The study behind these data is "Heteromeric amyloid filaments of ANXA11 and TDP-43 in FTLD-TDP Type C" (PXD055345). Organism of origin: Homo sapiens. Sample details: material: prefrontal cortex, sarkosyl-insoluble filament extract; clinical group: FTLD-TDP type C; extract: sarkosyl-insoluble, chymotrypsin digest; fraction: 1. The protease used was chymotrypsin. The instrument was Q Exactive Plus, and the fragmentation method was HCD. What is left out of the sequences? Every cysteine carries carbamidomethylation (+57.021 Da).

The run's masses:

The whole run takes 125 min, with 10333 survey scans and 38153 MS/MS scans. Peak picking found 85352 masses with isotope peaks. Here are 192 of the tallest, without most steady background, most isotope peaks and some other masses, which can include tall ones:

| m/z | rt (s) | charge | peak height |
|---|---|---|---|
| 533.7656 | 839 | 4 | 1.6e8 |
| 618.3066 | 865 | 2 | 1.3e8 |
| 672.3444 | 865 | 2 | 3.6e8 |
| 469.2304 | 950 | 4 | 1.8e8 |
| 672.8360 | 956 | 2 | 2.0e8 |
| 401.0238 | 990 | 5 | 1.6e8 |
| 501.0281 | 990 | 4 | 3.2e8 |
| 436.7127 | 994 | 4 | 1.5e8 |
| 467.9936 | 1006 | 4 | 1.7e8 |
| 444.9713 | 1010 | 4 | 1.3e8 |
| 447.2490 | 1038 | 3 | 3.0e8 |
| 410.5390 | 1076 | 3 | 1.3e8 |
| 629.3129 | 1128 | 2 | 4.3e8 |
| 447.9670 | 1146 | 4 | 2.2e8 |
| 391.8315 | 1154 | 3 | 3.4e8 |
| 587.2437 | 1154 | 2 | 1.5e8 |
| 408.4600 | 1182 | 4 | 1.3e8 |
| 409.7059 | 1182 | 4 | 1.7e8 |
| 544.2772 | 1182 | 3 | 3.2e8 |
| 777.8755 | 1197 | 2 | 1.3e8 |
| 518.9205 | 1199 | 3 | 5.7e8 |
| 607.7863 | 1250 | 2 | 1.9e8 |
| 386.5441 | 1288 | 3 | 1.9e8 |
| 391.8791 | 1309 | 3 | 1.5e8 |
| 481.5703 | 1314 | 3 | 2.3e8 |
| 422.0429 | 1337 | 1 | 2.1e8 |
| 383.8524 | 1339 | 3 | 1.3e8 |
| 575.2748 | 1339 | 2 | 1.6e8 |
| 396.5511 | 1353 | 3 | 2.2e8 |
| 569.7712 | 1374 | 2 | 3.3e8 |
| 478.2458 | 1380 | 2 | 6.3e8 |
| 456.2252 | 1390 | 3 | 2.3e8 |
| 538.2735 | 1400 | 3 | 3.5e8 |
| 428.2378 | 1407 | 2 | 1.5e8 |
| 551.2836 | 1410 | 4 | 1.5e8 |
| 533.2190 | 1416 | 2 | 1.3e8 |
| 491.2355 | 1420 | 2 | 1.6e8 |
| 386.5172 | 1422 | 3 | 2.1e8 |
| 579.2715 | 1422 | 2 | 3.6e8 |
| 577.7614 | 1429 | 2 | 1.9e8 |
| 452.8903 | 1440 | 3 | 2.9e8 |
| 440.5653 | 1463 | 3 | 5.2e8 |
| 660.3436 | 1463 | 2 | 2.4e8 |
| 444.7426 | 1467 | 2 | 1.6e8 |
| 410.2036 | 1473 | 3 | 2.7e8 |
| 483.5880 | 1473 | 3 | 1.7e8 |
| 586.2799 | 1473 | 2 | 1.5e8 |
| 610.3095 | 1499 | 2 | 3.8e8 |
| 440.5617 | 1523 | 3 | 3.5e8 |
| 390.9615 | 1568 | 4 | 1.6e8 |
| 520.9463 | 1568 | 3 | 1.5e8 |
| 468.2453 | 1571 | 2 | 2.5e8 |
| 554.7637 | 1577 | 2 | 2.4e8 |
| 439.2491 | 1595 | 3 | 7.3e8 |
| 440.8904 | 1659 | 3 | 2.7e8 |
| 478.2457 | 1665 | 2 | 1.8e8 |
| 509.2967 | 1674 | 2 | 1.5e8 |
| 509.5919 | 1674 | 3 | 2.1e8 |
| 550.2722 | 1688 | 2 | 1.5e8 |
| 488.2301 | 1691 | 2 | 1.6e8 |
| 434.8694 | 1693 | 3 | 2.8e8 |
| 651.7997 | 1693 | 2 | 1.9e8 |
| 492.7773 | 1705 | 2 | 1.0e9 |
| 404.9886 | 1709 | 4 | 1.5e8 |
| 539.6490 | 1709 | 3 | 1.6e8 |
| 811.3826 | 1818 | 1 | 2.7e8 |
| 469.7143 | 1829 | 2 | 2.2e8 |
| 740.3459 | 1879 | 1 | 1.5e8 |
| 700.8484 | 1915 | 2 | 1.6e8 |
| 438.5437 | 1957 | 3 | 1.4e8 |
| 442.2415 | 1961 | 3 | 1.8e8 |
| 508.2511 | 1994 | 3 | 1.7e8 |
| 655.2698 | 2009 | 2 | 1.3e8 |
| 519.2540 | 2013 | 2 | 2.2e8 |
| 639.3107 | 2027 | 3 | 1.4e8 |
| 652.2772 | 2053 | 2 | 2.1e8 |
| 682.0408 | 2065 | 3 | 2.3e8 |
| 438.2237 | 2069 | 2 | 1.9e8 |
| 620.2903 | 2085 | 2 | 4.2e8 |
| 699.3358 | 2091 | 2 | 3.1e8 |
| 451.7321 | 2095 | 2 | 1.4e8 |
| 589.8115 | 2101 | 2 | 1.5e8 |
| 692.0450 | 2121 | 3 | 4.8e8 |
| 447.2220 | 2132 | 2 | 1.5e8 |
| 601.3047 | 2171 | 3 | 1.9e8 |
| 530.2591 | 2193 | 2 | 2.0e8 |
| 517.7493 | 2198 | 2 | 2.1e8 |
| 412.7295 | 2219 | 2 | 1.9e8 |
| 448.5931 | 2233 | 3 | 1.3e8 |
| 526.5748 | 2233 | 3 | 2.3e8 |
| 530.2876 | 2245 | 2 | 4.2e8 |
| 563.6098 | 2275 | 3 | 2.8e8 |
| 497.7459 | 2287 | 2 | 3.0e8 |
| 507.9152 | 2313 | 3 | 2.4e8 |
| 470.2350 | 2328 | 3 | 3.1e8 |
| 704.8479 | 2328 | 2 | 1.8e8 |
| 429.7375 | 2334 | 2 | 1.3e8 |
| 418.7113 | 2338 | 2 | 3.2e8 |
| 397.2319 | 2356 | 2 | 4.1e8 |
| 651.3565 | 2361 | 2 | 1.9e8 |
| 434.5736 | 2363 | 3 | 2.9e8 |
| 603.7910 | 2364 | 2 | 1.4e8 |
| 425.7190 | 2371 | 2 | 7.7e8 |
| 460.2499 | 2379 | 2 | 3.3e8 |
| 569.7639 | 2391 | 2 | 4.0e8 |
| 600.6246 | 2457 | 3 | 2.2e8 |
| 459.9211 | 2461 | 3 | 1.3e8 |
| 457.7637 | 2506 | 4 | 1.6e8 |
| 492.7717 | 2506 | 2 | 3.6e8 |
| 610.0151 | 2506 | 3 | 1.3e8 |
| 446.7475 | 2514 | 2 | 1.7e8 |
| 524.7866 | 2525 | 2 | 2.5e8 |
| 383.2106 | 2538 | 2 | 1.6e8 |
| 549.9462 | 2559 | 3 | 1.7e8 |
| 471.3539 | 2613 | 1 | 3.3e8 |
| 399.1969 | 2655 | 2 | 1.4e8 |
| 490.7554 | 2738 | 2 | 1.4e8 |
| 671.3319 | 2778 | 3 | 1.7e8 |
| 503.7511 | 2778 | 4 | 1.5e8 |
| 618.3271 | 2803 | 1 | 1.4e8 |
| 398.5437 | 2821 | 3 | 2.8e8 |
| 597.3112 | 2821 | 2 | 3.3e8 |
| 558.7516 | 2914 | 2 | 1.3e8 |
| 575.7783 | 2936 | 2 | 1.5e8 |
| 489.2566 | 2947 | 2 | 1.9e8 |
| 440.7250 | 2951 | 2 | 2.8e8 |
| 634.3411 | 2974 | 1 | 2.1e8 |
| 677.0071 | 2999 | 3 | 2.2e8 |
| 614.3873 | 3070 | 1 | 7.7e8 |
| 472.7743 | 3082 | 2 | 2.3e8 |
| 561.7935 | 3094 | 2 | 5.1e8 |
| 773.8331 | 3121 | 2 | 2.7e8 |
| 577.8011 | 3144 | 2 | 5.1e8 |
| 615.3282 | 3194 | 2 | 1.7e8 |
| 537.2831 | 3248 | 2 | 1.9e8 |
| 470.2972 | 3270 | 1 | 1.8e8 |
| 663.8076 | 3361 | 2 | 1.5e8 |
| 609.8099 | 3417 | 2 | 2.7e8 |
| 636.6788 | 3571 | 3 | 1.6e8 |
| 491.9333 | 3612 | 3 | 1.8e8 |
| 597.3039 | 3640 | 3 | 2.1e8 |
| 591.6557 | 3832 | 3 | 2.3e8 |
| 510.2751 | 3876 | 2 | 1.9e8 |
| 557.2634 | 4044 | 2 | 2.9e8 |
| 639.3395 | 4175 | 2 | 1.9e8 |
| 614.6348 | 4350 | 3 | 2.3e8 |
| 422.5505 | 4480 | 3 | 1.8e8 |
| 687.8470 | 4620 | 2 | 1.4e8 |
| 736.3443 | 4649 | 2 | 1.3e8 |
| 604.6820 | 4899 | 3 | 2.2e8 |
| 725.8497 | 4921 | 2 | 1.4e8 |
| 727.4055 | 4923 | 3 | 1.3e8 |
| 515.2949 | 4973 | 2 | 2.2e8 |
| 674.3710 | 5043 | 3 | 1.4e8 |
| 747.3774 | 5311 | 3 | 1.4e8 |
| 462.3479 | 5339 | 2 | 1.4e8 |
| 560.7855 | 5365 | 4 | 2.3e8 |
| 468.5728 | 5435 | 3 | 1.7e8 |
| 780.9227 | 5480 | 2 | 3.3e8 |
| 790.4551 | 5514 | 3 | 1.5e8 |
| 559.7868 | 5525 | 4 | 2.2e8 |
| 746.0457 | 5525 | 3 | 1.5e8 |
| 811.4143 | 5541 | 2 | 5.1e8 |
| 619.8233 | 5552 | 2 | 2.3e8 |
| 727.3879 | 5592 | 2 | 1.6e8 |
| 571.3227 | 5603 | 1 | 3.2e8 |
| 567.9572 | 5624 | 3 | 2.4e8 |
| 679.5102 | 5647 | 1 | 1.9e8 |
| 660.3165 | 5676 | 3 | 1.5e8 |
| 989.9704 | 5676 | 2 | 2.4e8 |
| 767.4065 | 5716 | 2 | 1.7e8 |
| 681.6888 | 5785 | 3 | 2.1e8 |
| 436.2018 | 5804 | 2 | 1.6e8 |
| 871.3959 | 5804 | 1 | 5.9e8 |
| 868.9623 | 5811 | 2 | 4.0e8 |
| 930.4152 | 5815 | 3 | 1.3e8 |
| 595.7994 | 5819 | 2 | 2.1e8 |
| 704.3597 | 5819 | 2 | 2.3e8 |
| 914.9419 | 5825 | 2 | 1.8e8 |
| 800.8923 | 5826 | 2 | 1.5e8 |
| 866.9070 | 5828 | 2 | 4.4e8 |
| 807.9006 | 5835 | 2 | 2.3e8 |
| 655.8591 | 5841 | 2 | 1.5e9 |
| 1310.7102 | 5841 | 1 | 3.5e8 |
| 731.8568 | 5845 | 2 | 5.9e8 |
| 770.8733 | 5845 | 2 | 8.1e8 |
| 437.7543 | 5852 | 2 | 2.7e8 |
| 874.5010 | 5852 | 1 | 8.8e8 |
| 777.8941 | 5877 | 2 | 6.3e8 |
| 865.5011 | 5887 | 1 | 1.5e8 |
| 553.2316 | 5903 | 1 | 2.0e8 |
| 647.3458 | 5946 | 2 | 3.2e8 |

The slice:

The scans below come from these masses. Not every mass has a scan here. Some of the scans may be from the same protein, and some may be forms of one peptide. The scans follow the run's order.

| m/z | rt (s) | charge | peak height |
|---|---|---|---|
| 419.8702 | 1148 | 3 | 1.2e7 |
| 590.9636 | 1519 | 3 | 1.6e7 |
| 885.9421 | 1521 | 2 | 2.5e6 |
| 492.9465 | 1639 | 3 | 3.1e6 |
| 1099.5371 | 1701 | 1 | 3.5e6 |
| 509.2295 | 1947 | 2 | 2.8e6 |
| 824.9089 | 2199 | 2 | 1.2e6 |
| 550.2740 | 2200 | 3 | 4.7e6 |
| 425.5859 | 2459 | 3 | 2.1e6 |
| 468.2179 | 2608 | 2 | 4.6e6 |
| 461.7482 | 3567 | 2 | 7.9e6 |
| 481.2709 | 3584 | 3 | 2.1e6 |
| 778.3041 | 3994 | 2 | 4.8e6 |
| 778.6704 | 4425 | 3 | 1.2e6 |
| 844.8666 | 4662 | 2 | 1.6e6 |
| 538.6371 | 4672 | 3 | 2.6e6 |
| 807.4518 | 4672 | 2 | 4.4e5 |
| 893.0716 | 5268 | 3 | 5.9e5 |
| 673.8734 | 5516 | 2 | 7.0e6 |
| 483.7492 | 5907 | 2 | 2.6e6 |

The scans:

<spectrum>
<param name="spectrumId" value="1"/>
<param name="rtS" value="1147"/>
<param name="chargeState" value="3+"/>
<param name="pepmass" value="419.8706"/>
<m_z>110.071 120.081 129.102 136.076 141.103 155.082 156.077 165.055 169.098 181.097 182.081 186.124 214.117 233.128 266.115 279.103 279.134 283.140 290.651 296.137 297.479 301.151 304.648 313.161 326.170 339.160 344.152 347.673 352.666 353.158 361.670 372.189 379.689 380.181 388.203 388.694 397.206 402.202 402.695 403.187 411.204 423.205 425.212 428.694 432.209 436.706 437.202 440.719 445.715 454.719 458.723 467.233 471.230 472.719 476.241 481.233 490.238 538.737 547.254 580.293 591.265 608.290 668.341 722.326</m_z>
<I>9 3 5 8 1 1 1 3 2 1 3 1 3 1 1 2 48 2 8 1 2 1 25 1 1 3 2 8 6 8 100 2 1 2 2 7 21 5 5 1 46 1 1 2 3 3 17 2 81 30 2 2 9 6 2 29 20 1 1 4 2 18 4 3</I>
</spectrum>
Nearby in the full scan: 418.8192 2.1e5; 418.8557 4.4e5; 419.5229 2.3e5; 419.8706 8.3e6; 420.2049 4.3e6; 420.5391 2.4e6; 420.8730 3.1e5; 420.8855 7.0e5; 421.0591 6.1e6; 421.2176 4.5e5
Proposed peptides:
- REANHNVSAPY (0.99)
Ions assigned: 182.081 -> y1 +Y, 279.134 -> y2 +P, 437.202 -> y4 +SA, 471.230 -> b4, 608.290 -> b5 +H, 304.648 -> b5++, 722.326 -> b6 +N, 361.670 -> b6++, 411.204 -> b7++ +V, 454.719 -> b8++ +S, 490.238 -> b9++ +A, 591.265 -> b5-NH3, 296.137 -> b5-NH3++, 352.666 -> b6-H2O++, 353.158 -> b6-NH3++, 402.202 -> b7-H2O++, 402.695 -> b7-NH3++, 445.715 -> b8-H2O++, 481.233 -> b9-H2O++, 580.293 -> a5, 141.103 -> int(AP-CO), 169.098 -> int(AP), 186.124 -> int(NV-CO), 214.117 -> int(NV), 283.140 -> int(NVS-H2O), 301.151 -> int(NVS), 372.189 -> int(NVSA), 110.071 -> H immonium, 136.076 -> Y immonium

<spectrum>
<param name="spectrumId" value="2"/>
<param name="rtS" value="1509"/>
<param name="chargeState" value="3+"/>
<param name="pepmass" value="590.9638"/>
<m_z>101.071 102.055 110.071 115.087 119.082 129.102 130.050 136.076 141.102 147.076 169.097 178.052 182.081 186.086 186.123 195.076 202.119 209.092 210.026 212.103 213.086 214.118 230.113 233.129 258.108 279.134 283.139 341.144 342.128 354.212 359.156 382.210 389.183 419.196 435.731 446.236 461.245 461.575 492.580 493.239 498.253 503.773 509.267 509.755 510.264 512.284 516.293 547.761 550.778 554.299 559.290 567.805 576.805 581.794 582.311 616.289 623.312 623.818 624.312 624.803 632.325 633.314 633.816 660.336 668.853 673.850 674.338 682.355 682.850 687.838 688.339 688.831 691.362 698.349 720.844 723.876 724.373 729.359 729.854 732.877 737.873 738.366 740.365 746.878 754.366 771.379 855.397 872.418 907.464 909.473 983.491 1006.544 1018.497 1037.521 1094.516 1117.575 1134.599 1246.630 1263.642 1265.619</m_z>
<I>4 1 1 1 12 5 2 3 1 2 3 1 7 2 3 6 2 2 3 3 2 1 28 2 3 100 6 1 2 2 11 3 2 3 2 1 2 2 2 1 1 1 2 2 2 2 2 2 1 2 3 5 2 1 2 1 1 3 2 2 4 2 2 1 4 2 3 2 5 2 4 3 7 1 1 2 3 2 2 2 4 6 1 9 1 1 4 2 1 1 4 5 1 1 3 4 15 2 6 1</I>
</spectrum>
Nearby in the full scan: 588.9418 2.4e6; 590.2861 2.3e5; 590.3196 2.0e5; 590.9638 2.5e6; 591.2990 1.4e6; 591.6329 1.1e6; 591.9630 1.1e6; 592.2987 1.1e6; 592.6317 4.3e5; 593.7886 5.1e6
Proposed peptides:
- TQEPQRDKPANVQPY (0.99)
Ions assigned: 182.081 -> y1 +Y, 279.134 -> y2 +P, 230.113 -> b2 +TQ, 359.156 -> b3 +E, 740.365 -> b6 +PQR, 855.397 -> b7 +D, 983.491 -> b8 +K, 1265.619 -> b11 +PAN, 633.314 -> b11++, 682.850 -> b12++ +V, 746.878 -> b13++ +Q, 389.183 -> y3-H2O, 698.349 -> y12-NH3++, 212.103 -> b2-H2O, 213.086 -> b2-NH3, 341.144 -> b3-H2O, 342.128 -> b3-NH3, 419.196 -> b7-H2O++, 624.312 -> b11-H2O++, 624.803 -> b11-NH3++, 673.850 -> b12-H2O++, 674.338 -> b12-NH3++, 737.873 -> b13-H2O++, 738.366 -> b13-NH3++, 202.119 -> a2, 141.102 -> int(PA-CO), 169.097 -> int(PA), 186.086 -> int(AN), 186.123 -> int(NV-CO), 214.118 -> int(NV), 258.108 -> int(QE), 283.139 -> int(PAN), 382.210 -> int(PANV), 510.264 -> int(PANVQ), 101.071 -> Q immonium, 102.055 -> E immonium, 136.076 -> Y immonium, 633.816 -> b11++ isotope

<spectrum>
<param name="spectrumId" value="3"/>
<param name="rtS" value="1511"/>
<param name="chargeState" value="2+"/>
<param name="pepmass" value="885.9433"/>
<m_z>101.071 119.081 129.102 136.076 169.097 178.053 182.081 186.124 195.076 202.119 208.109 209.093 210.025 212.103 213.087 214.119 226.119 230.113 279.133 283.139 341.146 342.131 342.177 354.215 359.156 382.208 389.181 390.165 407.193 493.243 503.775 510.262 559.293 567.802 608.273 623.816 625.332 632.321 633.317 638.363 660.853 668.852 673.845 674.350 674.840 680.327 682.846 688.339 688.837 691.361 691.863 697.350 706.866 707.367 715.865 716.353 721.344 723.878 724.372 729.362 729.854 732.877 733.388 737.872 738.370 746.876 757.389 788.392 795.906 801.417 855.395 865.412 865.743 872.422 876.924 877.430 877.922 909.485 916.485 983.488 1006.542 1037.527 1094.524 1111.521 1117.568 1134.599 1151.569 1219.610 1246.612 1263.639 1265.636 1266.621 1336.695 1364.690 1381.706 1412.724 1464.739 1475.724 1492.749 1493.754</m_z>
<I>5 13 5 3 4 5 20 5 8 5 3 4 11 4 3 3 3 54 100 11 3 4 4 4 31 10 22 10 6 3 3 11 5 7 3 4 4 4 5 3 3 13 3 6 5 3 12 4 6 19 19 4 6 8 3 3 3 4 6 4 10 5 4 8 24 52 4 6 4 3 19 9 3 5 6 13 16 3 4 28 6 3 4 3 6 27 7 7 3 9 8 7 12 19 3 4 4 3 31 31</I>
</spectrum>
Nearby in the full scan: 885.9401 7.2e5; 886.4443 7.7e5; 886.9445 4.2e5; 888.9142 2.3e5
Same neutral mass as scan 2, at another charge and at about the same time. Shared peaks include that scan's b3, b7, b8, b11++, b12++, b13++, y1 and y2.
Proposed peptides:
- TQEPQRDKPANVQPY (0.99)
Ions assigned: 182.081 -> y1 +Y, 279.133 -> y2 +P, 407.193 -> y3 +Q, 788.392 -> y7, 916.485 -> y8 +K, 1412.724 -> y12, 706.866 -> y12++, 230.113 -> b2 +TQ, 359.156 -> b3 +E, 855.395 -> b7, 983.488 -> b8 +K, 1151.569 -> b10 +PA, 633.317 -> b11++ +N, 1364.690 -> b12 +V, 682.846 -> b12++, 1492.749 -> b13 +Q, 746.876 -> b13++, 389.181 -> y3-H2O, 390.165 -> y3-NH3, 212.103 -> b2-H2O, 213.087 -> b2-NH3, 341.146 -> b3-H2O, 342.131 -> b3-NH3, 673.845 -> b12-H2O++, 1475.724 -> b13-NH3, 737.872 -> b13-H2O++, 738.370 -> b13-NH3++, 202.119 -> a2, 1336.695 -> a12, 877.430 -> parent-NH3++, 169.097 -> int(PA), 186.124 -> int(NV-CO), 214.119 -> int(NV), 226.119 -> int(PQ), 283.139 -> int(PAN), 342.177 -> int(NVQ), 382.208 -> int(PANV), 510.262 -> int(PANVQ), 101.071 -> Q immonium, 136.076 -> Y immonium, 707.367 -> y12++ isotope, 1493.754 -> b13 isotope

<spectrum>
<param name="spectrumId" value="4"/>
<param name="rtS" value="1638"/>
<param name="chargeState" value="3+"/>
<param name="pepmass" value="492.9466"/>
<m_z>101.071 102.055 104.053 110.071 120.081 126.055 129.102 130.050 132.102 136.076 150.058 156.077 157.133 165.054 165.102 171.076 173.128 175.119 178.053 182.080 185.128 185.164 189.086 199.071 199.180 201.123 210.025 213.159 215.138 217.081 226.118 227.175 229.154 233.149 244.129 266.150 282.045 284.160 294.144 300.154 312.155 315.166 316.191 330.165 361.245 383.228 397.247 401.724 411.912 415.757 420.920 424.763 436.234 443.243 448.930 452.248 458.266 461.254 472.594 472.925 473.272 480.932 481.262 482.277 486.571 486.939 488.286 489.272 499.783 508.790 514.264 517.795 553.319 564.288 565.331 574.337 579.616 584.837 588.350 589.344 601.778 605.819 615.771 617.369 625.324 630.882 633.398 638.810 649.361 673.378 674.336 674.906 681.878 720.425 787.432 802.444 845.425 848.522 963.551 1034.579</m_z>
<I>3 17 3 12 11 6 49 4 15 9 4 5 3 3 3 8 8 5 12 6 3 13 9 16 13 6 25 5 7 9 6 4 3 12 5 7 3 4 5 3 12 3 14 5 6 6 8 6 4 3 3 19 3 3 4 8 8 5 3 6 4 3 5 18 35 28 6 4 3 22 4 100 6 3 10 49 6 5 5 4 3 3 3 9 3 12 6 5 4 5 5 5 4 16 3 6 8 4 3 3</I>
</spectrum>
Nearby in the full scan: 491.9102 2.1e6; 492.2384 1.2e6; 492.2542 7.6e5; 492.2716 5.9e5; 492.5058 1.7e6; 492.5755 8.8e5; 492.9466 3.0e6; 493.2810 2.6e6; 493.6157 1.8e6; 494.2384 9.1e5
Proposed peptides:
- ESLIADKSGSKKTL (0.99)
Ions assigned: 132.102 -> y1 +L, 233.149 -> y2 +T, 361.245 -> y3 +K, 633.398 -> y6 +GSK, 720.425 -> y7 +S, 848.522 -> y8 +K, 424.763 -> y8++, 963.551 -> y9 +D, 482.277 -> y9++, 1034.579 -> y10 +A, 517.795 -> y10++, 574.337 -> y11++ +I, 383.228 -> y11+++, 630.882 -> y12++ +L, 420.920 -> y12+++, 217.081 -> b2 +ES, 330.165 -> b3 +L, 673.378 -> b13++, 215.138 -> y2-H2O, 415.757 -> y8-H2O++, 473.272 -> y9-H2O++, 508.790 -> y10-H2O++, 565.331 -> y11-H2O++, 199.071 -> b2-H2O, 312.155 -> b3-H2O, 102.055 -> a1, 189.086 -> a2, 486.939 -> parent-H2O+++, 157.133 -> int(IA-CO), 173.128 -> int(SL-CO), 185.128 -> int(IA), 199.180 -> int(LI-CO), 201.123 -> int(SL), 227.175 -> int(LI), 244.129 -> int(DK), 300.154 -> int(IAD), 315.166 -> int(ADK)

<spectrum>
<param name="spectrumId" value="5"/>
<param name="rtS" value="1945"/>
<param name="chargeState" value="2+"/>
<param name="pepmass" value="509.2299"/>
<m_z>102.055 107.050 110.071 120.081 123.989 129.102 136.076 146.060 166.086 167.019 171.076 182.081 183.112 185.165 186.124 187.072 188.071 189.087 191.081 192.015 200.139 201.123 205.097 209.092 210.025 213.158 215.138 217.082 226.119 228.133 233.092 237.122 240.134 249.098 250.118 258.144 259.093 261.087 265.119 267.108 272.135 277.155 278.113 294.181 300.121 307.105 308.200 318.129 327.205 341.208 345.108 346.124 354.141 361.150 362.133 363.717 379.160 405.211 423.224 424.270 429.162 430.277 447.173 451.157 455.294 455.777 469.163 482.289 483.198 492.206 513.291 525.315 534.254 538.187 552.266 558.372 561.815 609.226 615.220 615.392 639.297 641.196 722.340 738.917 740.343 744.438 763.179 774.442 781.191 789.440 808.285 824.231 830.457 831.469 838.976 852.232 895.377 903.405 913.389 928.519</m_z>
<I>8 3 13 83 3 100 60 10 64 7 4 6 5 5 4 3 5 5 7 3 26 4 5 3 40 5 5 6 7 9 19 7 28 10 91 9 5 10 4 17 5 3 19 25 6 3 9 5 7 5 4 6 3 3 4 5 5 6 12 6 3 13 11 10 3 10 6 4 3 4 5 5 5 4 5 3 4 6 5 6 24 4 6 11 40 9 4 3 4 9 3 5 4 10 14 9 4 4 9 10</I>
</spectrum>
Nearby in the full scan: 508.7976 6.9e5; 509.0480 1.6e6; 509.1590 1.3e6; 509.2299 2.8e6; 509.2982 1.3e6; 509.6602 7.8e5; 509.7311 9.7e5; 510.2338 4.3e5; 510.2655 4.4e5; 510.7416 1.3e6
Proposed peptides:
- NYTSEEKF (0.99)
Ions assigned: 166.086 -> y1 +F, 294.181 -> y2 +K, 423.224 -> y3 +E, 552.266 -> y4 +E, 639.297 -> y5 +S, 740.343 -> y6 +T, 903.405 -> y7 +Y, 278.113 -> b2 +NY, 379.160 -> b3 +T, 277.155 -> y2-NH3, 405.211 -> y3-H2O, 534.254 -> y4-H2O, 722.340 -> y6-H2O, 261.087 -> b2-NH3, 361.150 -> b3-H2O, 362.133 -> b3-NH3, 250.118 -> a2, 171.076 -> int(TS-H2O), 189.087 -> int(TS), 217.082 -> int(SE), 237.122 -> int(YT-CO), 240.134 -> int(EK-H2O), 258.144 -> int(EK), 259.093 -> int(EE), 265.119 -> int(YT), 300.121 -> int(TSE-H2O), 318.129 -> int(TSE), 346.124 -> int(SEE), 447.173 -> int(TSEE), 102.055 -> E immonium, 120.081 -> F immonium, 136.076 -> Y immonium

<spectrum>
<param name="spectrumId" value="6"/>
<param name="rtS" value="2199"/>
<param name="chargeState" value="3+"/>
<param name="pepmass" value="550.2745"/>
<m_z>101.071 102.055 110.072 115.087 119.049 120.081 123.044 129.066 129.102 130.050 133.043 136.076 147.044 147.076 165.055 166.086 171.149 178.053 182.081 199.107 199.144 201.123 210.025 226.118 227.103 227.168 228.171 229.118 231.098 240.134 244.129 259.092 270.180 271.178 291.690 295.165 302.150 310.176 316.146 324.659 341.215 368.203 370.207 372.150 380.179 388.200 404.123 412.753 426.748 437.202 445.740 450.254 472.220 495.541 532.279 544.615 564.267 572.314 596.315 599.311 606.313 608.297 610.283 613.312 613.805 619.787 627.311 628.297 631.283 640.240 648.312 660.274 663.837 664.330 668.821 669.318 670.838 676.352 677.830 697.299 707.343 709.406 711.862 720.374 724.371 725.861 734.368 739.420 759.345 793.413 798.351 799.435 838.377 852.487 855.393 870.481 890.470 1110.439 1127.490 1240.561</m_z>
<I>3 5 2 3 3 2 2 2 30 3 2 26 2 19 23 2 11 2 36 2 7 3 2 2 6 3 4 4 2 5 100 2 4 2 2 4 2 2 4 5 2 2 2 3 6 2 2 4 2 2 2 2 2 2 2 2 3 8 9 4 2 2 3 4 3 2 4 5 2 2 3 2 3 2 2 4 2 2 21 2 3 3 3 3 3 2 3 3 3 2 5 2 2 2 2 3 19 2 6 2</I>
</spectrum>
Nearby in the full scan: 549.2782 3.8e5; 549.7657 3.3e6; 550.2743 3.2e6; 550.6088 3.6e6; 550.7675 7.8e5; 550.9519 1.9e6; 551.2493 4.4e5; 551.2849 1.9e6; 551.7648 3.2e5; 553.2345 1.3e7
Proposed peptides:
- VKCNEQPNRVEIY (0.99)
Ions assigned: 182.081 -> y1 +Y, 295.165 -> y2 +I, 793.413 -> y6, 890.470 -> y7 +P, 445.740 -> y7++, 228.171 -> b2 +VK, 388.200 -> b3 +C, 631.283 -> b5 +NE, 316.146 -> b5++, 759.345 -> b6 +Q, 380.179 -> b6++, 613.312 -> b10++, 677.830 -> b11++ +E, 734.368 -> b12++ +I, 668.821 -> b11-H2O++, 669.318 -> b11-NH3++, 725.861 -> b12-NH3++, 368.203 -> int(PNR), 372.150 -> int(NEQ), 404.123 -> int(CNE), 596.315 -> int(PNRVE), 101.071 -> Q immonium, 102.055 -> E immonium, 133.043 -> C(cam) immonium, 136.076 -> Y immonium

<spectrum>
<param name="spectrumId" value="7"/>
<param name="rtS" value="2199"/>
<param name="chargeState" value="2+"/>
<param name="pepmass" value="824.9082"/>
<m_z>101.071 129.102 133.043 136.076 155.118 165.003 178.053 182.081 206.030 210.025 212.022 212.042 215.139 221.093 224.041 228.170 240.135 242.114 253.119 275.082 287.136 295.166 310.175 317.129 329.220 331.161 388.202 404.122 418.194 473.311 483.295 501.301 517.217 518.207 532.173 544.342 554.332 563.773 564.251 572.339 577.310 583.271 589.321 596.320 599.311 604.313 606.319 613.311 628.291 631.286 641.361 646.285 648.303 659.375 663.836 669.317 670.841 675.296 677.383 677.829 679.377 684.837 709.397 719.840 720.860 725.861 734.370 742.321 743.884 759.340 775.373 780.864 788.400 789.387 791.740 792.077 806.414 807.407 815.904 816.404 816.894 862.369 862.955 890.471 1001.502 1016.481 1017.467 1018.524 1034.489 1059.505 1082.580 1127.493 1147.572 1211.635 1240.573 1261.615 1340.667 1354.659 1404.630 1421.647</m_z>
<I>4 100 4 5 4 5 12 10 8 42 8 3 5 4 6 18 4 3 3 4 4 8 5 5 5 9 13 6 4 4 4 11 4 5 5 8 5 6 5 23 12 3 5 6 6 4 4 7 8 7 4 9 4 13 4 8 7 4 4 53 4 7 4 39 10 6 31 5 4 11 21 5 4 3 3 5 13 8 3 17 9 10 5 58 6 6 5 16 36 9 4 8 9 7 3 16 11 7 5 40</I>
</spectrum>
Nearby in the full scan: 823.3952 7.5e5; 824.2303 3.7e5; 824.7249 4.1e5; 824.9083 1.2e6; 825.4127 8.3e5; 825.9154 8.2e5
The same neutral mass as scan 6, at another charge and at about the same time. Recurring here: that scan's b5, b6, b10++, b11++, b12++, y1, y2 and y7.
Proposed peptides:
- VKCNEQPNRVEIY (0.99)
Ions assigned: 182.081 -> y1 +Y, 295.166 -> y2 +I, 679.377 -> y5 +RVE, 890.471 -> y7 +PN, 1018.524 -> y8 +Q, 1147.572 -> y9 +E, 1261.615 -> y10 +N, 1421.647 -> y11 +C, 775.373 -> y12++ +K, 228.170 -> b2 +VK, 388.202 -> b3 +C, 631.286 -> b5 +NE, 759.340 -> b6 +Q, 563.773 -> b9++ +PNR, 613.311 -> b10++ +V, 1354.659 -> b11 +E, 677.829 -> b11++, 734.370 -> b12++ +I, 1001.502 -> y8-NH3, 1404.630 -> y11-NH3, 742.321 -> b6-NH3, 669.317 -> b11-NH3++, 725.861 -> b12-NH3++, 815.904 -> parent-H2O++, 404.122 -> int(CNE), 709.397 -> int(PNRVEI), 101.071 -> Q immonium, 133.043 -> C(cam) immonium, 136.076 -> Y immonium

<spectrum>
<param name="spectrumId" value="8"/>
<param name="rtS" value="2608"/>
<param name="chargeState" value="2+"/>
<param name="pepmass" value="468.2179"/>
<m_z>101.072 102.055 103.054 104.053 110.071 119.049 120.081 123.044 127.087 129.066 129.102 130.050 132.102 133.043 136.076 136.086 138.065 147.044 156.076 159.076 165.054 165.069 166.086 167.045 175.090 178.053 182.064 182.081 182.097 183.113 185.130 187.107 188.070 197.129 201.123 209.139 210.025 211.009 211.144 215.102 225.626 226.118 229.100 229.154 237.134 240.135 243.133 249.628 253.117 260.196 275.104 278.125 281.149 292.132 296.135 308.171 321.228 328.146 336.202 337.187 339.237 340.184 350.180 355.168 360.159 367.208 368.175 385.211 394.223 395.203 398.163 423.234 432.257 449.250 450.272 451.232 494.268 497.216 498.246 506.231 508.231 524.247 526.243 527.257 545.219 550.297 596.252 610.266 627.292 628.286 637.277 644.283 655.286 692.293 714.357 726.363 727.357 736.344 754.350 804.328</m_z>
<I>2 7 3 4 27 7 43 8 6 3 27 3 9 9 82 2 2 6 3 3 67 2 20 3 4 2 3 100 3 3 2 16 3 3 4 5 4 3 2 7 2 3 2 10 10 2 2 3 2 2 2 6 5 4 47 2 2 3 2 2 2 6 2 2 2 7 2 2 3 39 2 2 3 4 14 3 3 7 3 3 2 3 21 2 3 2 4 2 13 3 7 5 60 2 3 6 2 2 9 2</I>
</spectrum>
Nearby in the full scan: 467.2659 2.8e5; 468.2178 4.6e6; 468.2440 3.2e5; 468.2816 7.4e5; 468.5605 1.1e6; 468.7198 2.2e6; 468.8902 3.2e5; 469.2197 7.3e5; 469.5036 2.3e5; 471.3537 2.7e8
Proposed peptides:
- SAHVMEVY (0.99)
Ions assigned: 182.081 -> y1 +Y, 281.149 -> y2 +V, 159.076 -> b2 +SA, 296.135 -> b3 +H, 395.203 -> b4 +V, 526.243 -> b5 +M, 655.286 -> b6 +E, 328.146 -> b6++, 754.350 -> b7 +V, 278.125 -> b3-H2O, 508.231 -> b5-H2O, 637.277 -> b6-H2O, 736.344 -> b7-H2O, 367.208 -> a4, 498.246 -> a5, 627.292 -> a6, 726.363 -> a7, 209.139 -> int(HV-CO), 237.134 -> int(HV), 308.171 -> int(AHV), 360.159 -> int(VME), 368.175 -> int(HVM), 497.216 -> int(HVME), 102.055 -> E immonium, 104.053 -> M immonium, 110.071 -> H immonium, 136.076 -> Y immonium

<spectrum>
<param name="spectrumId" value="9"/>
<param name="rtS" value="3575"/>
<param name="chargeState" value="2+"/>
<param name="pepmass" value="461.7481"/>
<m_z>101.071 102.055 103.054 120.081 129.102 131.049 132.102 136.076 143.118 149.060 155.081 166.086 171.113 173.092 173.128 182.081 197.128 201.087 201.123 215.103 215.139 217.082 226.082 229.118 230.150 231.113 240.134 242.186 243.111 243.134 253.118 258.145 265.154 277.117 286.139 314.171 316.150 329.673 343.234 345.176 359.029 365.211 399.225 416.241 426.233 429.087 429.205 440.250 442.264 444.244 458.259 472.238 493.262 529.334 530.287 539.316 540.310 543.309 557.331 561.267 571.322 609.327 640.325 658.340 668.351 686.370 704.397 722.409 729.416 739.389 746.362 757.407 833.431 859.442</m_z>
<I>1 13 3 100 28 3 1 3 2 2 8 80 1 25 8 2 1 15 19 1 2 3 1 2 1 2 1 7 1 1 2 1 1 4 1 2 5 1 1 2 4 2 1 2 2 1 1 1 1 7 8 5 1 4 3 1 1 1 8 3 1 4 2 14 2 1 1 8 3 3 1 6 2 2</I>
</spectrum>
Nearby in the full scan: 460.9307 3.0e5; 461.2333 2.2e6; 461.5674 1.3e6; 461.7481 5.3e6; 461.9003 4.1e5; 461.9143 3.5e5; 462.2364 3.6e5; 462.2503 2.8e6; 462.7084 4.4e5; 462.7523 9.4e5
Proposed peptides:
- AELKTDVF (0.99)
Ions assigned: 166.086 -> y1 +F, 265.154 -> y2 +V, 609.327 -> y5 +KTD, 722.409 -> y6 +L, 426.233 -> y7++ +E, 201.087 -> b2 +AE, 314.171 -> b3 +L, 442.264 -> b4 +K, 543.309 -> b5 +T, 658.340 -> b6 +D, 329.673 -> b6++, 757.407 -> b7 +V, 704.397 -> y6-H2O, 833.431 -> y7-H2O, 640.325 -> b6-H2O, 173.092 -> a2, 729.416 -> a7, 215.103 -> int(DV), 215.139 -> int(EL-CO), 217.082 -> int(TD), 230.150 -> int(KT), 242.186 -> int(LK), 243.134 -> int(EL), 316.150 -> int(TDV), 343.234 -> int(LKT), 345.176 -> int(KTD), 444.244 -> int(KTDV), 458.259 -> int(LKTD), 102.055 -> E immonium, 120.081 -> F immonium

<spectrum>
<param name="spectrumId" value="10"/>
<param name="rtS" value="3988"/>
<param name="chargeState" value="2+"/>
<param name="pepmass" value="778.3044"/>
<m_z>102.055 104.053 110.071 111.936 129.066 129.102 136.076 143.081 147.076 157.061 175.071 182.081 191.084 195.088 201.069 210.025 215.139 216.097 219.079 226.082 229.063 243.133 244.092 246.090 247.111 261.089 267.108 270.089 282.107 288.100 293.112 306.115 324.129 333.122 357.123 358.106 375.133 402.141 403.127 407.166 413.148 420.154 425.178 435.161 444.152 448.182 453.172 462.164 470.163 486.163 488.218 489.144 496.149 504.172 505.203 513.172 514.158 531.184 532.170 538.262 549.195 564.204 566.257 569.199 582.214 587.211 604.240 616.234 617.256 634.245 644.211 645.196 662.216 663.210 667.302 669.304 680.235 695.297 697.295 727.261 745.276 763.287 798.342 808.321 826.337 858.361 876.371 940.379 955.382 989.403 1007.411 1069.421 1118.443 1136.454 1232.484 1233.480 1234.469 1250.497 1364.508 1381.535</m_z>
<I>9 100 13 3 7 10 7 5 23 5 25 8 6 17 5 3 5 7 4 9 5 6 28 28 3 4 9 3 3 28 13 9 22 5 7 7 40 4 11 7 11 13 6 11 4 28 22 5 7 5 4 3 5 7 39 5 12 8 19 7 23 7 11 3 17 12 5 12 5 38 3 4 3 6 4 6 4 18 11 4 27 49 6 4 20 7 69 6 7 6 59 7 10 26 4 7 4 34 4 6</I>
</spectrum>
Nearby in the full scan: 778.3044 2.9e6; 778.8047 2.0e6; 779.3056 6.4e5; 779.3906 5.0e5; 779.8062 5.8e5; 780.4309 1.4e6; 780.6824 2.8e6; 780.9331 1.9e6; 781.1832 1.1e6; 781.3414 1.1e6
Proposed peptides:
- SSMNEMLEEGHEY (0.99)
Ions assigned: 182.081 -> y1 +Y, 448.182 -> y3 +HE, 505.203 -> y4 +G, 634.245 -> y5 +E, 763.287 -> y6 +E, 876.371 -> y7 +L, 1007.411 -> y8 +M, 1136.454 -> y9 +E, 1250.497 -> y10 +N, 1381.535 -> y11 +M, 175.071 -> b2 +SS, 306.115 -> b3 +M, 420.154 -> b4 +N, 549.195 -> b5 +E, 680.235 -> b6 +M, 293.112 -> y2-H2O, 616.234 -> y5-H2O, 745.276 -> y6-H2O, 858.361 -> y7-H2O, 989.403 -> y8-H2O, 1118.443 -> y9-H2O, 1232.484 -> y10-H2O, 1233.480 -> y10-NH3, 1364.508 -> y11-NH3, 157.061 -> b2-H2O, 288.100 -> b3-H2O, 402.141 -> b4-H2O, 403.127 -> b4-NH3, 531.184 -> b5-H2O, 532.170 -> b5-NH3, 663.210 -> b6-NH3, 147.076 -> a2, 191.084 -> int(SM-CO), 195.088 -> int(GH), 201.069 -> int(SM-H2O), 215.139 -> int(LE-CO), 216.097 -> int(NE-CO), 219.079 -> int(SM), 226.082 -> int(NE-H2O), 243.133 -> int(LE), 244.092 -> int(NE), 246.090 -> int(MN), 261.089 -> int(EM), 267.108 -> int(HE), 324.129 -> int(EGH), 333.122 -> int(SMN), 357.123 -> int(MNE-H2O), 375.133 -> int(MNE), 453.172 -> int(EEGH), 462.164 -> int(SMNE), 488.218 -> int(NEML), 102.055 -> E immonium, 104.053 -> M immonium, 110.071 -> H immonium, 136.076 -> Y immonium

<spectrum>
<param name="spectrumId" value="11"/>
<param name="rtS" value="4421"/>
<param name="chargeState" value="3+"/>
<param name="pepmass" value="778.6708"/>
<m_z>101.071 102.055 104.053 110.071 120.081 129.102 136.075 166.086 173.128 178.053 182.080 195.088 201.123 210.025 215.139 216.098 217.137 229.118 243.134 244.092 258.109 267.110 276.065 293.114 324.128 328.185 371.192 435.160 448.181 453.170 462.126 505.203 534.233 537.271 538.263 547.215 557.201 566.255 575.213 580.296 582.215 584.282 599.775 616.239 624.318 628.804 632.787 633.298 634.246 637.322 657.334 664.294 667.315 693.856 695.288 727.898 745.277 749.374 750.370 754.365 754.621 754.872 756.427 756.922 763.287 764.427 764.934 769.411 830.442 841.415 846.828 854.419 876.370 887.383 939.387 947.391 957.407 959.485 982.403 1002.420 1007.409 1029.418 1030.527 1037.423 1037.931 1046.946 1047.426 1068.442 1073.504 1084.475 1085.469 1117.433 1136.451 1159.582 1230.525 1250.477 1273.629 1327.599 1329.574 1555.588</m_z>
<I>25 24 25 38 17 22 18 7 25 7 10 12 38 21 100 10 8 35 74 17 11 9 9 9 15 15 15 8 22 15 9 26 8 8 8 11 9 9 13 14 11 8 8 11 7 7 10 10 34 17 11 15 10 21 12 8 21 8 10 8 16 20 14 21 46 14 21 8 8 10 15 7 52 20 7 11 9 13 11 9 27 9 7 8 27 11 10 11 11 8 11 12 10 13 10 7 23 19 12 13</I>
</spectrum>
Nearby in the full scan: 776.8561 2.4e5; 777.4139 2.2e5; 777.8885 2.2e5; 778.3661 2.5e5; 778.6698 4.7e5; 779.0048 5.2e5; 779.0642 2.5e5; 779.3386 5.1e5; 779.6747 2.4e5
Against scan 10, this peptide measures about 778.40 Da heavier. Shared peaks include scan 10's y3, y4, y5, y6, y7, y8, y9 and y10. Moved by the same mass: that scan's b5 to 1327.599 (b12 here).
Proposed peptides:
- IEQATVHSSMNEMLEEGHEY (0.99)
Ions assigned: 182.080 -> y1 +Y, 448.181 -> y3 +HE, 505.203 -> y4 +G, 634.246 -> y5 +E, 763.287 -> y6 +E, 876.370 -> y7 +L, 1007.409 -> y8 +M, 1136.451 -> y9 +E, 1250.477 -> y10 +N, 1555.588 -> y13 +SSM, 846.828 -> y14++ +H, 982.403 -> y17++ +ATV, 243.134 -> b2 +IE, 371.192 -> b3 +Q, 599.775 -> b11++, 1327.599 -> b12 +E, 664.294 -> b12++, 293.114 -> y2-H2O, 616.239 -> y5-H2O, 745.277 -> y6-H2O, 1037.423 -> y18-H2O++, 1037.931 -> y18-NH3++, 1068.442 -> b19-NH3++, 215.139 -> a2, 173.128 -> int(TV-CO), 195.088 -> int(GH), 201.123 -> int(TV), 216.098 -> int(NE-CO), 244.092 -> int(NE), 258.109 -> int(EQ), 267.110 -> int(HE), 324.128 -> int(EGH), 453.170 -> int(EEGH), 101.071 -> Q immonium, 102.055 -> E immonium, 104.053 -> M immonium, 110.071 -> H immonium, 136.075 -> Y immonium

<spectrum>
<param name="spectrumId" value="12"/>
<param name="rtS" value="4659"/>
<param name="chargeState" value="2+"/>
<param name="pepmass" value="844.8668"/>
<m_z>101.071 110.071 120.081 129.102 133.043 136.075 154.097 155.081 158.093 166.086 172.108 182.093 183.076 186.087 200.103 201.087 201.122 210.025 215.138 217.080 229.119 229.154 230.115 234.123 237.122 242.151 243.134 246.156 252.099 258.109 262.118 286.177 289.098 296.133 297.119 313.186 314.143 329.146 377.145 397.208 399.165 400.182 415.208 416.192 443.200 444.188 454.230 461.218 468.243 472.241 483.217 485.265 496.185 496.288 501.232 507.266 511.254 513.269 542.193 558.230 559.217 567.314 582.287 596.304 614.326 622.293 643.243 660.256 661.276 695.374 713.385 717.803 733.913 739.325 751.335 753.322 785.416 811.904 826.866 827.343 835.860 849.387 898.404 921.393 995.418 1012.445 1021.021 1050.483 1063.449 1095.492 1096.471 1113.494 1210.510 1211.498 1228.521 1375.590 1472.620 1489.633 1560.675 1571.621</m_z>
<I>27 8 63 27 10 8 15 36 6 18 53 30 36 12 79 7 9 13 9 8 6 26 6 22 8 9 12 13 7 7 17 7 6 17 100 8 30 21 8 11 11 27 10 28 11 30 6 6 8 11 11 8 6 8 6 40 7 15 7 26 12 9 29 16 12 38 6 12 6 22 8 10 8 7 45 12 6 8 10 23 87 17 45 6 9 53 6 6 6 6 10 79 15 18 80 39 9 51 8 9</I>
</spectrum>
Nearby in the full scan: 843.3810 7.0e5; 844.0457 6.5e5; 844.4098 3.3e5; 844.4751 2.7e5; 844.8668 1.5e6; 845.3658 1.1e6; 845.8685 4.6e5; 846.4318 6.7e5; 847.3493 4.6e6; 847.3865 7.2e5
Proposed peptides:
- QANFDTNFEDRNAF (0.99)
Ions assigned: 166.086 -> y1 +F, 237.122 -> y2 +A, 507.266 -> y4 +RN, 622.293 -> y5 +D, 751.335 -> y6 +E, 898.404 -> y7 +F, 1012.445 -> y8 +N, 1113.494 -> y9 +T, 1228.521 -> y10 +D, 1375.590 -> y11 +F, 1489.633 -> y12 +N, 1560.675 -> y13 +A, 200.103 -> b2 +QA, 314.143 -> b3 +N, 461.218 -> b4 +F, 995.418 -> y8-NH3, 1095.492 -> y9-H2O, 1096.471 -> y9-NH3, 1210.510 -> y10-H2O, 1211.498 -> y10-NH3, 182.093 -> b2-H2O, 183.076 -> b2-NH3, 296.133 -> b3-H2O, 297.119 -> b3-NH3, 443.200 -> b4-H2O, 444.188 -> b4-NH3, 558.230 -> b5-H2O, 559.217 -> b5-NH3, 660.256 -> b6-NH3, 661.276 -> b11-NH3++, 717.803 -> b12-H2O++, 753.322 -> b13-H2O++, 101.071 -> a1, 172.108 -> a2, 835.860 -> parent-H2O++, 158.093 -> int(AN-CO), 186.087 -> int(AN), 217.080 -> int(DT), 234.123 -> int(NF-CO), 262.118 -> int(NF), 377.145 -> int(NFD), 120.081 -> F immonium

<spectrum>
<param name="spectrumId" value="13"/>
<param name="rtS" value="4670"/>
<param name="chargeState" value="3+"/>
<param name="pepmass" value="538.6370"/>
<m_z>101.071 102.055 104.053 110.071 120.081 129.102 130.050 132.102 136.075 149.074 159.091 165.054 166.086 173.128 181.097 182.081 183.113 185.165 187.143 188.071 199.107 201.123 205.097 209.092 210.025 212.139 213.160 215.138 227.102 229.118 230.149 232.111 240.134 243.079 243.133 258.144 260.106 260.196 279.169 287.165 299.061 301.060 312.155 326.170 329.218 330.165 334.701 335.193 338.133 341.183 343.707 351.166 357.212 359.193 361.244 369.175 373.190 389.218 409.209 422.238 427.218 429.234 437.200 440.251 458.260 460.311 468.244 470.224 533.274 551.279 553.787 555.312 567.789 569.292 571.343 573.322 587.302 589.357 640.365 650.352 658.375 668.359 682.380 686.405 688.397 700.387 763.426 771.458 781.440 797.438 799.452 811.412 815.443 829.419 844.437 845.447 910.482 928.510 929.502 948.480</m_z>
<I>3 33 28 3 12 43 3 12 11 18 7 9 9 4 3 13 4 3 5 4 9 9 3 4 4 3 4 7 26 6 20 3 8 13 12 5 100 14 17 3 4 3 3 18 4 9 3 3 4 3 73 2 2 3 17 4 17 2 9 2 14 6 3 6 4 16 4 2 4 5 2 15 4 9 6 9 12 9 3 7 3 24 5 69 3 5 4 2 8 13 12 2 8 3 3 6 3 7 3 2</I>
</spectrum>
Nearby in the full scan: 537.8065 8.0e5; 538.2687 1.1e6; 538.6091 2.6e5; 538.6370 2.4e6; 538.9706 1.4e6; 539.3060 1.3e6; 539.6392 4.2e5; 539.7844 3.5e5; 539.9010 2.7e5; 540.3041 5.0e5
Proposed peptides:
- EKTVEVLEPEVTKL (0.99)
Ions assigned: 132.102 -> y1 +L, 260.196 -> y2 +K, 361.244 -> y3 +T, 460.311 -> y4 +V, 589.357 -> y5 +E, 686.405 -> y6 +P, 343.707 -> y6++, 815.443 -> y7 +E, 258.144 -> b2 +EK, 359.193 -> b3 +T, 458.260 -> b4 +V, 587.302 -> b5 +E, 799.452 -> b7 +VL, 571.343 -> y5-H2O, 334.701 -> y6-H2O++, 335.193 -> y6-NH3++, 797.438 -> y7-H2O, 240.134 -> b2-H2O, 341.183 -> b3-H2O, 440.251 -> b4-H2O, 569.292 -> b5-H2O, 668.359 -> b6-H2O, 781.440 -> b7-H2O, 910.482 -> b8-H2O, 102.055 -> a1, 230.149 -> a2, 771.458 -> a7, 312.155 -> int(TVE-H2O), 326.170 -> int(PEV), 329.218 -> int(KTV), 330.165 -> int(TVE), 427.218 -> int(PEVT), 429.234 -> int(TVEV), 555.312 -> int(PEVTK)

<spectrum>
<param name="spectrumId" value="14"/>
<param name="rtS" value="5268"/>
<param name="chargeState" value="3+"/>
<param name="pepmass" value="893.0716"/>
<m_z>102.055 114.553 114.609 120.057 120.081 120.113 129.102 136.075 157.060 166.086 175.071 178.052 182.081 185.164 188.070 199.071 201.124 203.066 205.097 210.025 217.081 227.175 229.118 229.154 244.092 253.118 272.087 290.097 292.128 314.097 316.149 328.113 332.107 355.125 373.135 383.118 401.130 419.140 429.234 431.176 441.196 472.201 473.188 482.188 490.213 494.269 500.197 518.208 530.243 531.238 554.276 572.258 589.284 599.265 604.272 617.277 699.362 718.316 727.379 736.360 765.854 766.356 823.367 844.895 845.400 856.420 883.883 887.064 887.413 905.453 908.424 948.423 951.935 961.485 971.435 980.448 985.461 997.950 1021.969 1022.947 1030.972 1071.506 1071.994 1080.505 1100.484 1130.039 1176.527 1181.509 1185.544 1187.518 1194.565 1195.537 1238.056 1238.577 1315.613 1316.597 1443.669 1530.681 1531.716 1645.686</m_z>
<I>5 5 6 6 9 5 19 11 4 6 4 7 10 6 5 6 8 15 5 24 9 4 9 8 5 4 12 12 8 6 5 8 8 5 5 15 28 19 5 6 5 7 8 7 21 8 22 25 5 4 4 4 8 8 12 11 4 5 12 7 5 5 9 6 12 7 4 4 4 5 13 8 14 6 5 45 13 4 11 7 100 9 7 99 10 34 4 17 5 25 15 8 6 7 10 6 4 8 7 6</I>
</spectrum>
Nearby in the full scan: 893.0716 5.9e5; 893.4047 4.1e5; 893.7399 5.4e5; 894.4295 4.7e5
Proposed peptides:
- SN[Deamidated]SEVVTGSGLDSQKSDEEYRELF (0.95)
Ions assigned: 166.086 -> y1 +F, 727.379 -> y5, 856.420 -> y6 +E, 985.461 -> y7 +E, 1100.484 -> y8 +D, 1187.518 -> y9 +S, 1315.613 -> y10 +K, 1443.669 -> y11 +Q, 765.854 -> y12++ +S, 823.367 -> y13++ +D, 908.424 -> y15++ +GL, 951.935 -> y16++ +S, 980.448 -> y17++ +G, 1030.972 -> y18++ +T, 1080.505 -> y19++ +V, 1130.039 -> y20++ +V, 1194.565 -> y21++ +E, 203.066 -> b2 +SN[Deamidated], 290.097 -> b3 +S, 419.140 -> b4 +E, 518.208 -> b5 +V, 617.277 -> b6 +V, 971.435 -> y17-H2O++, 1021.969 -> y18-H2O++, 1071.506 -> y19-H2O++, 1071.994 -> y19-NH3++, 272.087 -> b3-H2O, 401.130 -> b4-H2O, 500.197 -> b5-H2O, 599.265 -> b6-H2O, 175.071 -> a2, 490.213 -> a5, 589.284 -> a6, 887.064 -> parent-H2O+++, 199.071 -> int(SE-H2O), 201.124 -> int(VT), 217.081 -> int(SE), 229.118 -> int(EV), 314.097 -> int(N[Deamidated]SE-H2O), 316.149 -> int(SEV), 332.107 -> int(N[Deamidated]SE), 429.234 -> int(EVVT), 431.176 -> int(N[Deamidated]SEV), 102.055 -> E immonium, 120.081 -> F immonium, 136.075 -> Y immonium, 766.356 -> y12++ isotope

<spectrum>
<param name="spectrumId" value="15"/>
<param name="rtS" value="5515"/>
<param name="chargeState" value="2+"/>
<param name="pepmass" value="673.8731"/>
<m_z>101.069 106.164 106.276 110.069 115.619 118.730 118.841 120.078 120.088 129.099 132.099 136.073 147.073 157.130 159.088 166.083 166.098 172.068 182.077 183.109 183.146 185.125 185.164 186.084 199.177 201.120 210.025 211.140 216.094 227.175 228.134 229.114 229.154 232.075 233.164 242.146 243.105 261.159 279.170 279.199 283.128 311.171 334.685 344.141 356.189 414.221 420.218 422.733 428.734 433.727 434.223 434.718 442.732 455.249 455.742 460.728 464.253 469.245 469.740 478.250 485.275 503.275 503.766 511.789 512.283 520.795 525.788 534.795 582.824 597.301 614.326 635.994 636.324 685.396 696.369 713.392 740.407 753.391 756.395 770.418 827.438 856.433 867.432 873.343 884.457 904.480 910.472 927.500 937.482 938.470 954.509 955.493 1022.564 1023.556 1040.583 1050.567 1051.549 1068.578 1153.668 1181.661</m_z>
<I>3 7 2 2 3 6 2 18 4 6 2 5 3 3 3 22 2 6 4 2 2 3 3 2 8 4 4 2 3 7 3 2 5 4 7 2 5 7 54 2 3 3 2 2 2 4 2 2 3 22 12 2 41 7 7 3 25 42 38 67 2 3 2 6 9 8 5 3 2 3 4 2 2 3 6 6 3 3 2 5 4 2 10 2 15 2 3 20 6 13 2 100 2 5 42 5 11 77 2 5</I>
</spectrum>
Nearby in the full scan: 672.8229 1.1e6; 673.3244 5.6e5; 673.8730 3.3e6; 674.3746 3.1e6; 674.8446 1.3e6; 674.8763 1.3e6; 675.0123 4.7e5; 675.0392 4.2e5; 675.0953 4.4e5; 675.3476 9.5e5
Proposed peptides:
- QSLREVGNAILF (0.99)
Ions assigned: 279.170 -> y2 +LF, 614.326 -> b5, 713.392 -> b6 +V, 770.418 -> b7 +G, 884.457 -> b8 +N, 442.732 -> b8++, 955.493 -> b9 +A, 478.250 -> b9++, 1068.578 -> b10 +I, 534.795 -> b10++, 1181.661 -> b11 +L, 261.159 -> y2-H2O, 311.171 -> b3-H2O, 597.301 -> b5-NH3, 696.369 -> b6-NH3, 753.391 -> b7-NH3, 867.432 -> b8-NH3, 433.727 -> b8-H2O++, 434.223 -> b8-NH3++, 937.482 -> b9-H2O, 938.470 -> b9-NH3, 469.245 -> b9-H2O++, 469.740 -> b9-NH3++, 1050.567 -> b10-H2O, 1051.549 -> b10-NH3, 525.788 -> b10-H2O++, 582.824 -> b11-NH3++, 685.396 -> a6, 927.500 -> a9, 1040.583 -> a10, 1153.668 -> a11, 227.175 -> int(IL), 356.189 -> int(GNAI)

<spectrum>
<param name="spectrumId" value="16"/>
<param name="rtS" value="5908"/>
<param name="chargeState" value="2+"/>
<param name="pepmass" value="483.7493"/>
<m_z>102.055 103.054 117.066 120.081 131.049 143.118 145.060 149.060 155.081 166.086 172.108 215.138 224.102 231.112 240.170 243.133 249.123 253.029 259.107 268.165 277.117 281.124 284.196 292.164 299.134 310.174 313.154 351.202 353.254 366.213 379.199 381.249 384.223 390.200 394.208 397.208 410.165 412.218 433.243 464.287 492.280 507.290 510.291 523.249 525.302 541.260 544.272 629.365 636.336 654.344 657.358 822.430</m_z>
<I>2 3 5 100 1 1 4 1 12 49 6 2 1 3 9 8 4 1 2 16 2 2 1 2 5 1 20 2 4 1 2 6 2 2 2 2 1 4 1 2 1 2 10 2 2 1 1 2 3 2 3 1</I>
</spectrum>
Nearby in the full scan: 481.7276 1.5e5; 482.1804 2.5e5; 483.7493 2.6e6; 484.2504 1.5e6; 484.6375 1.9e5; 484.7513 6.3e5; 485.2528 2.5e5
Proposed peptides:
- GSPGILEFF (0.99)
Ions assigned: 166.086 -> y1 +F, 313.154 -> y2 +F, 822.430 -> y7, 145.060 -> b2 +GS, 299.134 -> b4 +PG, 412.218 -> b5 +I, 525.302 -> b6 +L, 654.344 -> b7 +E, 224.102 -> b3-H2O, 281.124 -> b4-H2O, 394.208 -> b5-H2O, 507.290 -> b6-H2O, 636.336 -> b7-H2O, 117.066 -> a2, 384.223 -> a5, 155.081 -> int(PG), 215.138 -> int(LE-CO), 243.133 -> int(LE), 249.123 -> int(EF-CO), 259.107 -> int(EF-H2O), 268.165 -> int(PGI), 277.117 -> int(EF), 284.196 -> int(GIL), 381.249 -> int(PGIL), 390.200 -> int(LEF), 510.291 -> int(PGILE), 657.358 -> int(PGILEF), 102.055 -> E immonium, 120.081 -> F immonium

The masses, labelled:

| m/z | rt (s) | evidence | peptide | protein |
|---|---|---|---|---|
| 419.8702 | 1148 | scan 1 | REANHNVSAPY | CYFIP2 (or a close relative) |
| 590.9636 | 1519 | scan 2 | TQEPQRDKPANVQPY | CYFIP2 |
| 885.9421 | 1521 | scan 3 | TQEPQRDKPANVQPY | CYFIP2 |
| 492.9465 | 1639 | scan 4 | ESLIADKSGSKKTL | CYFIP2 (or a close relative) |
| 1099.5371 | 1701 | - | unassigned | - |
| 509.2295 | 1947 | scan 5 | NYTSEEKF | CYFIP2 (or a close relative) |
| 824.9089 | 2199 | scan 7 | VKCNEQPNRVEIY | CYFIP2 (or a close relative) |
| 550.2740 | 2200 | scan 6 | VKCNEQPNRVEIY | CYFIP2 (or a close relative) |
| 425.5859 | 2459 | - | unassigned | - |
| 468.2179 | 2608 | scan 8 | SAHVMEVY | CYFIP2 (or a close relative) |
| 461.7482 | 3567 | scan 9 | AELKTDVF | CYFIP2 |
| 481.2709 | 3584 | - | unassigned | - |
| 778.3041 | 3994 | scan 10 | SSMNEMLEEGHEY | CYFIP2 |
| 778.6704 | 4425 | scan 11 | IEQATVHSSMNEMLEEGHEY | CYFIP2 |
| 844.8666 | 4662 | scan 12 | QANFDTNFEDRNAF | CYFIP2 |
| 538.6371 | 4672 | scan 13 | EKTVEVLEPEVTKL | CYFIP2 (or a close relative) |
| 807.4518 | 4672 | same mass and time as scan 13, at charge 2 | EKTVEVLEPEVTKL | CYFIP2 (or a close relative) |
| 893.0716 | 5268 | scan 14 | SN[Deamidated]SEVVTGSGLDSQKSDEEYRELF | CYFIP2 |
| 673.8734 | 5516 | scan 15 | QSLREVGNAILF | CYFIP2 |
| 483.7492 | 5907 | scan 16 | GSPGILEFF | CYFIP2 (or a close relative) |

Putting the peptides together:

- Scans 1, 2, 3, 4, 5, 6, 7, 8, 9, 10, 11, 12, 13, 14, 15 and 16: 14 peptides of Cytoplasmic FMR1-interacting protein 2 (CYFIP2, Q96F07). These scans cover residues 39-52, 60-79, 96-122, 367-390, 404-411, 441-448, 591-604, 850-860, 896-910, 992-1000 and 1011-1030 of its 1278 residues. 7 of the peptides could also come from a close relative.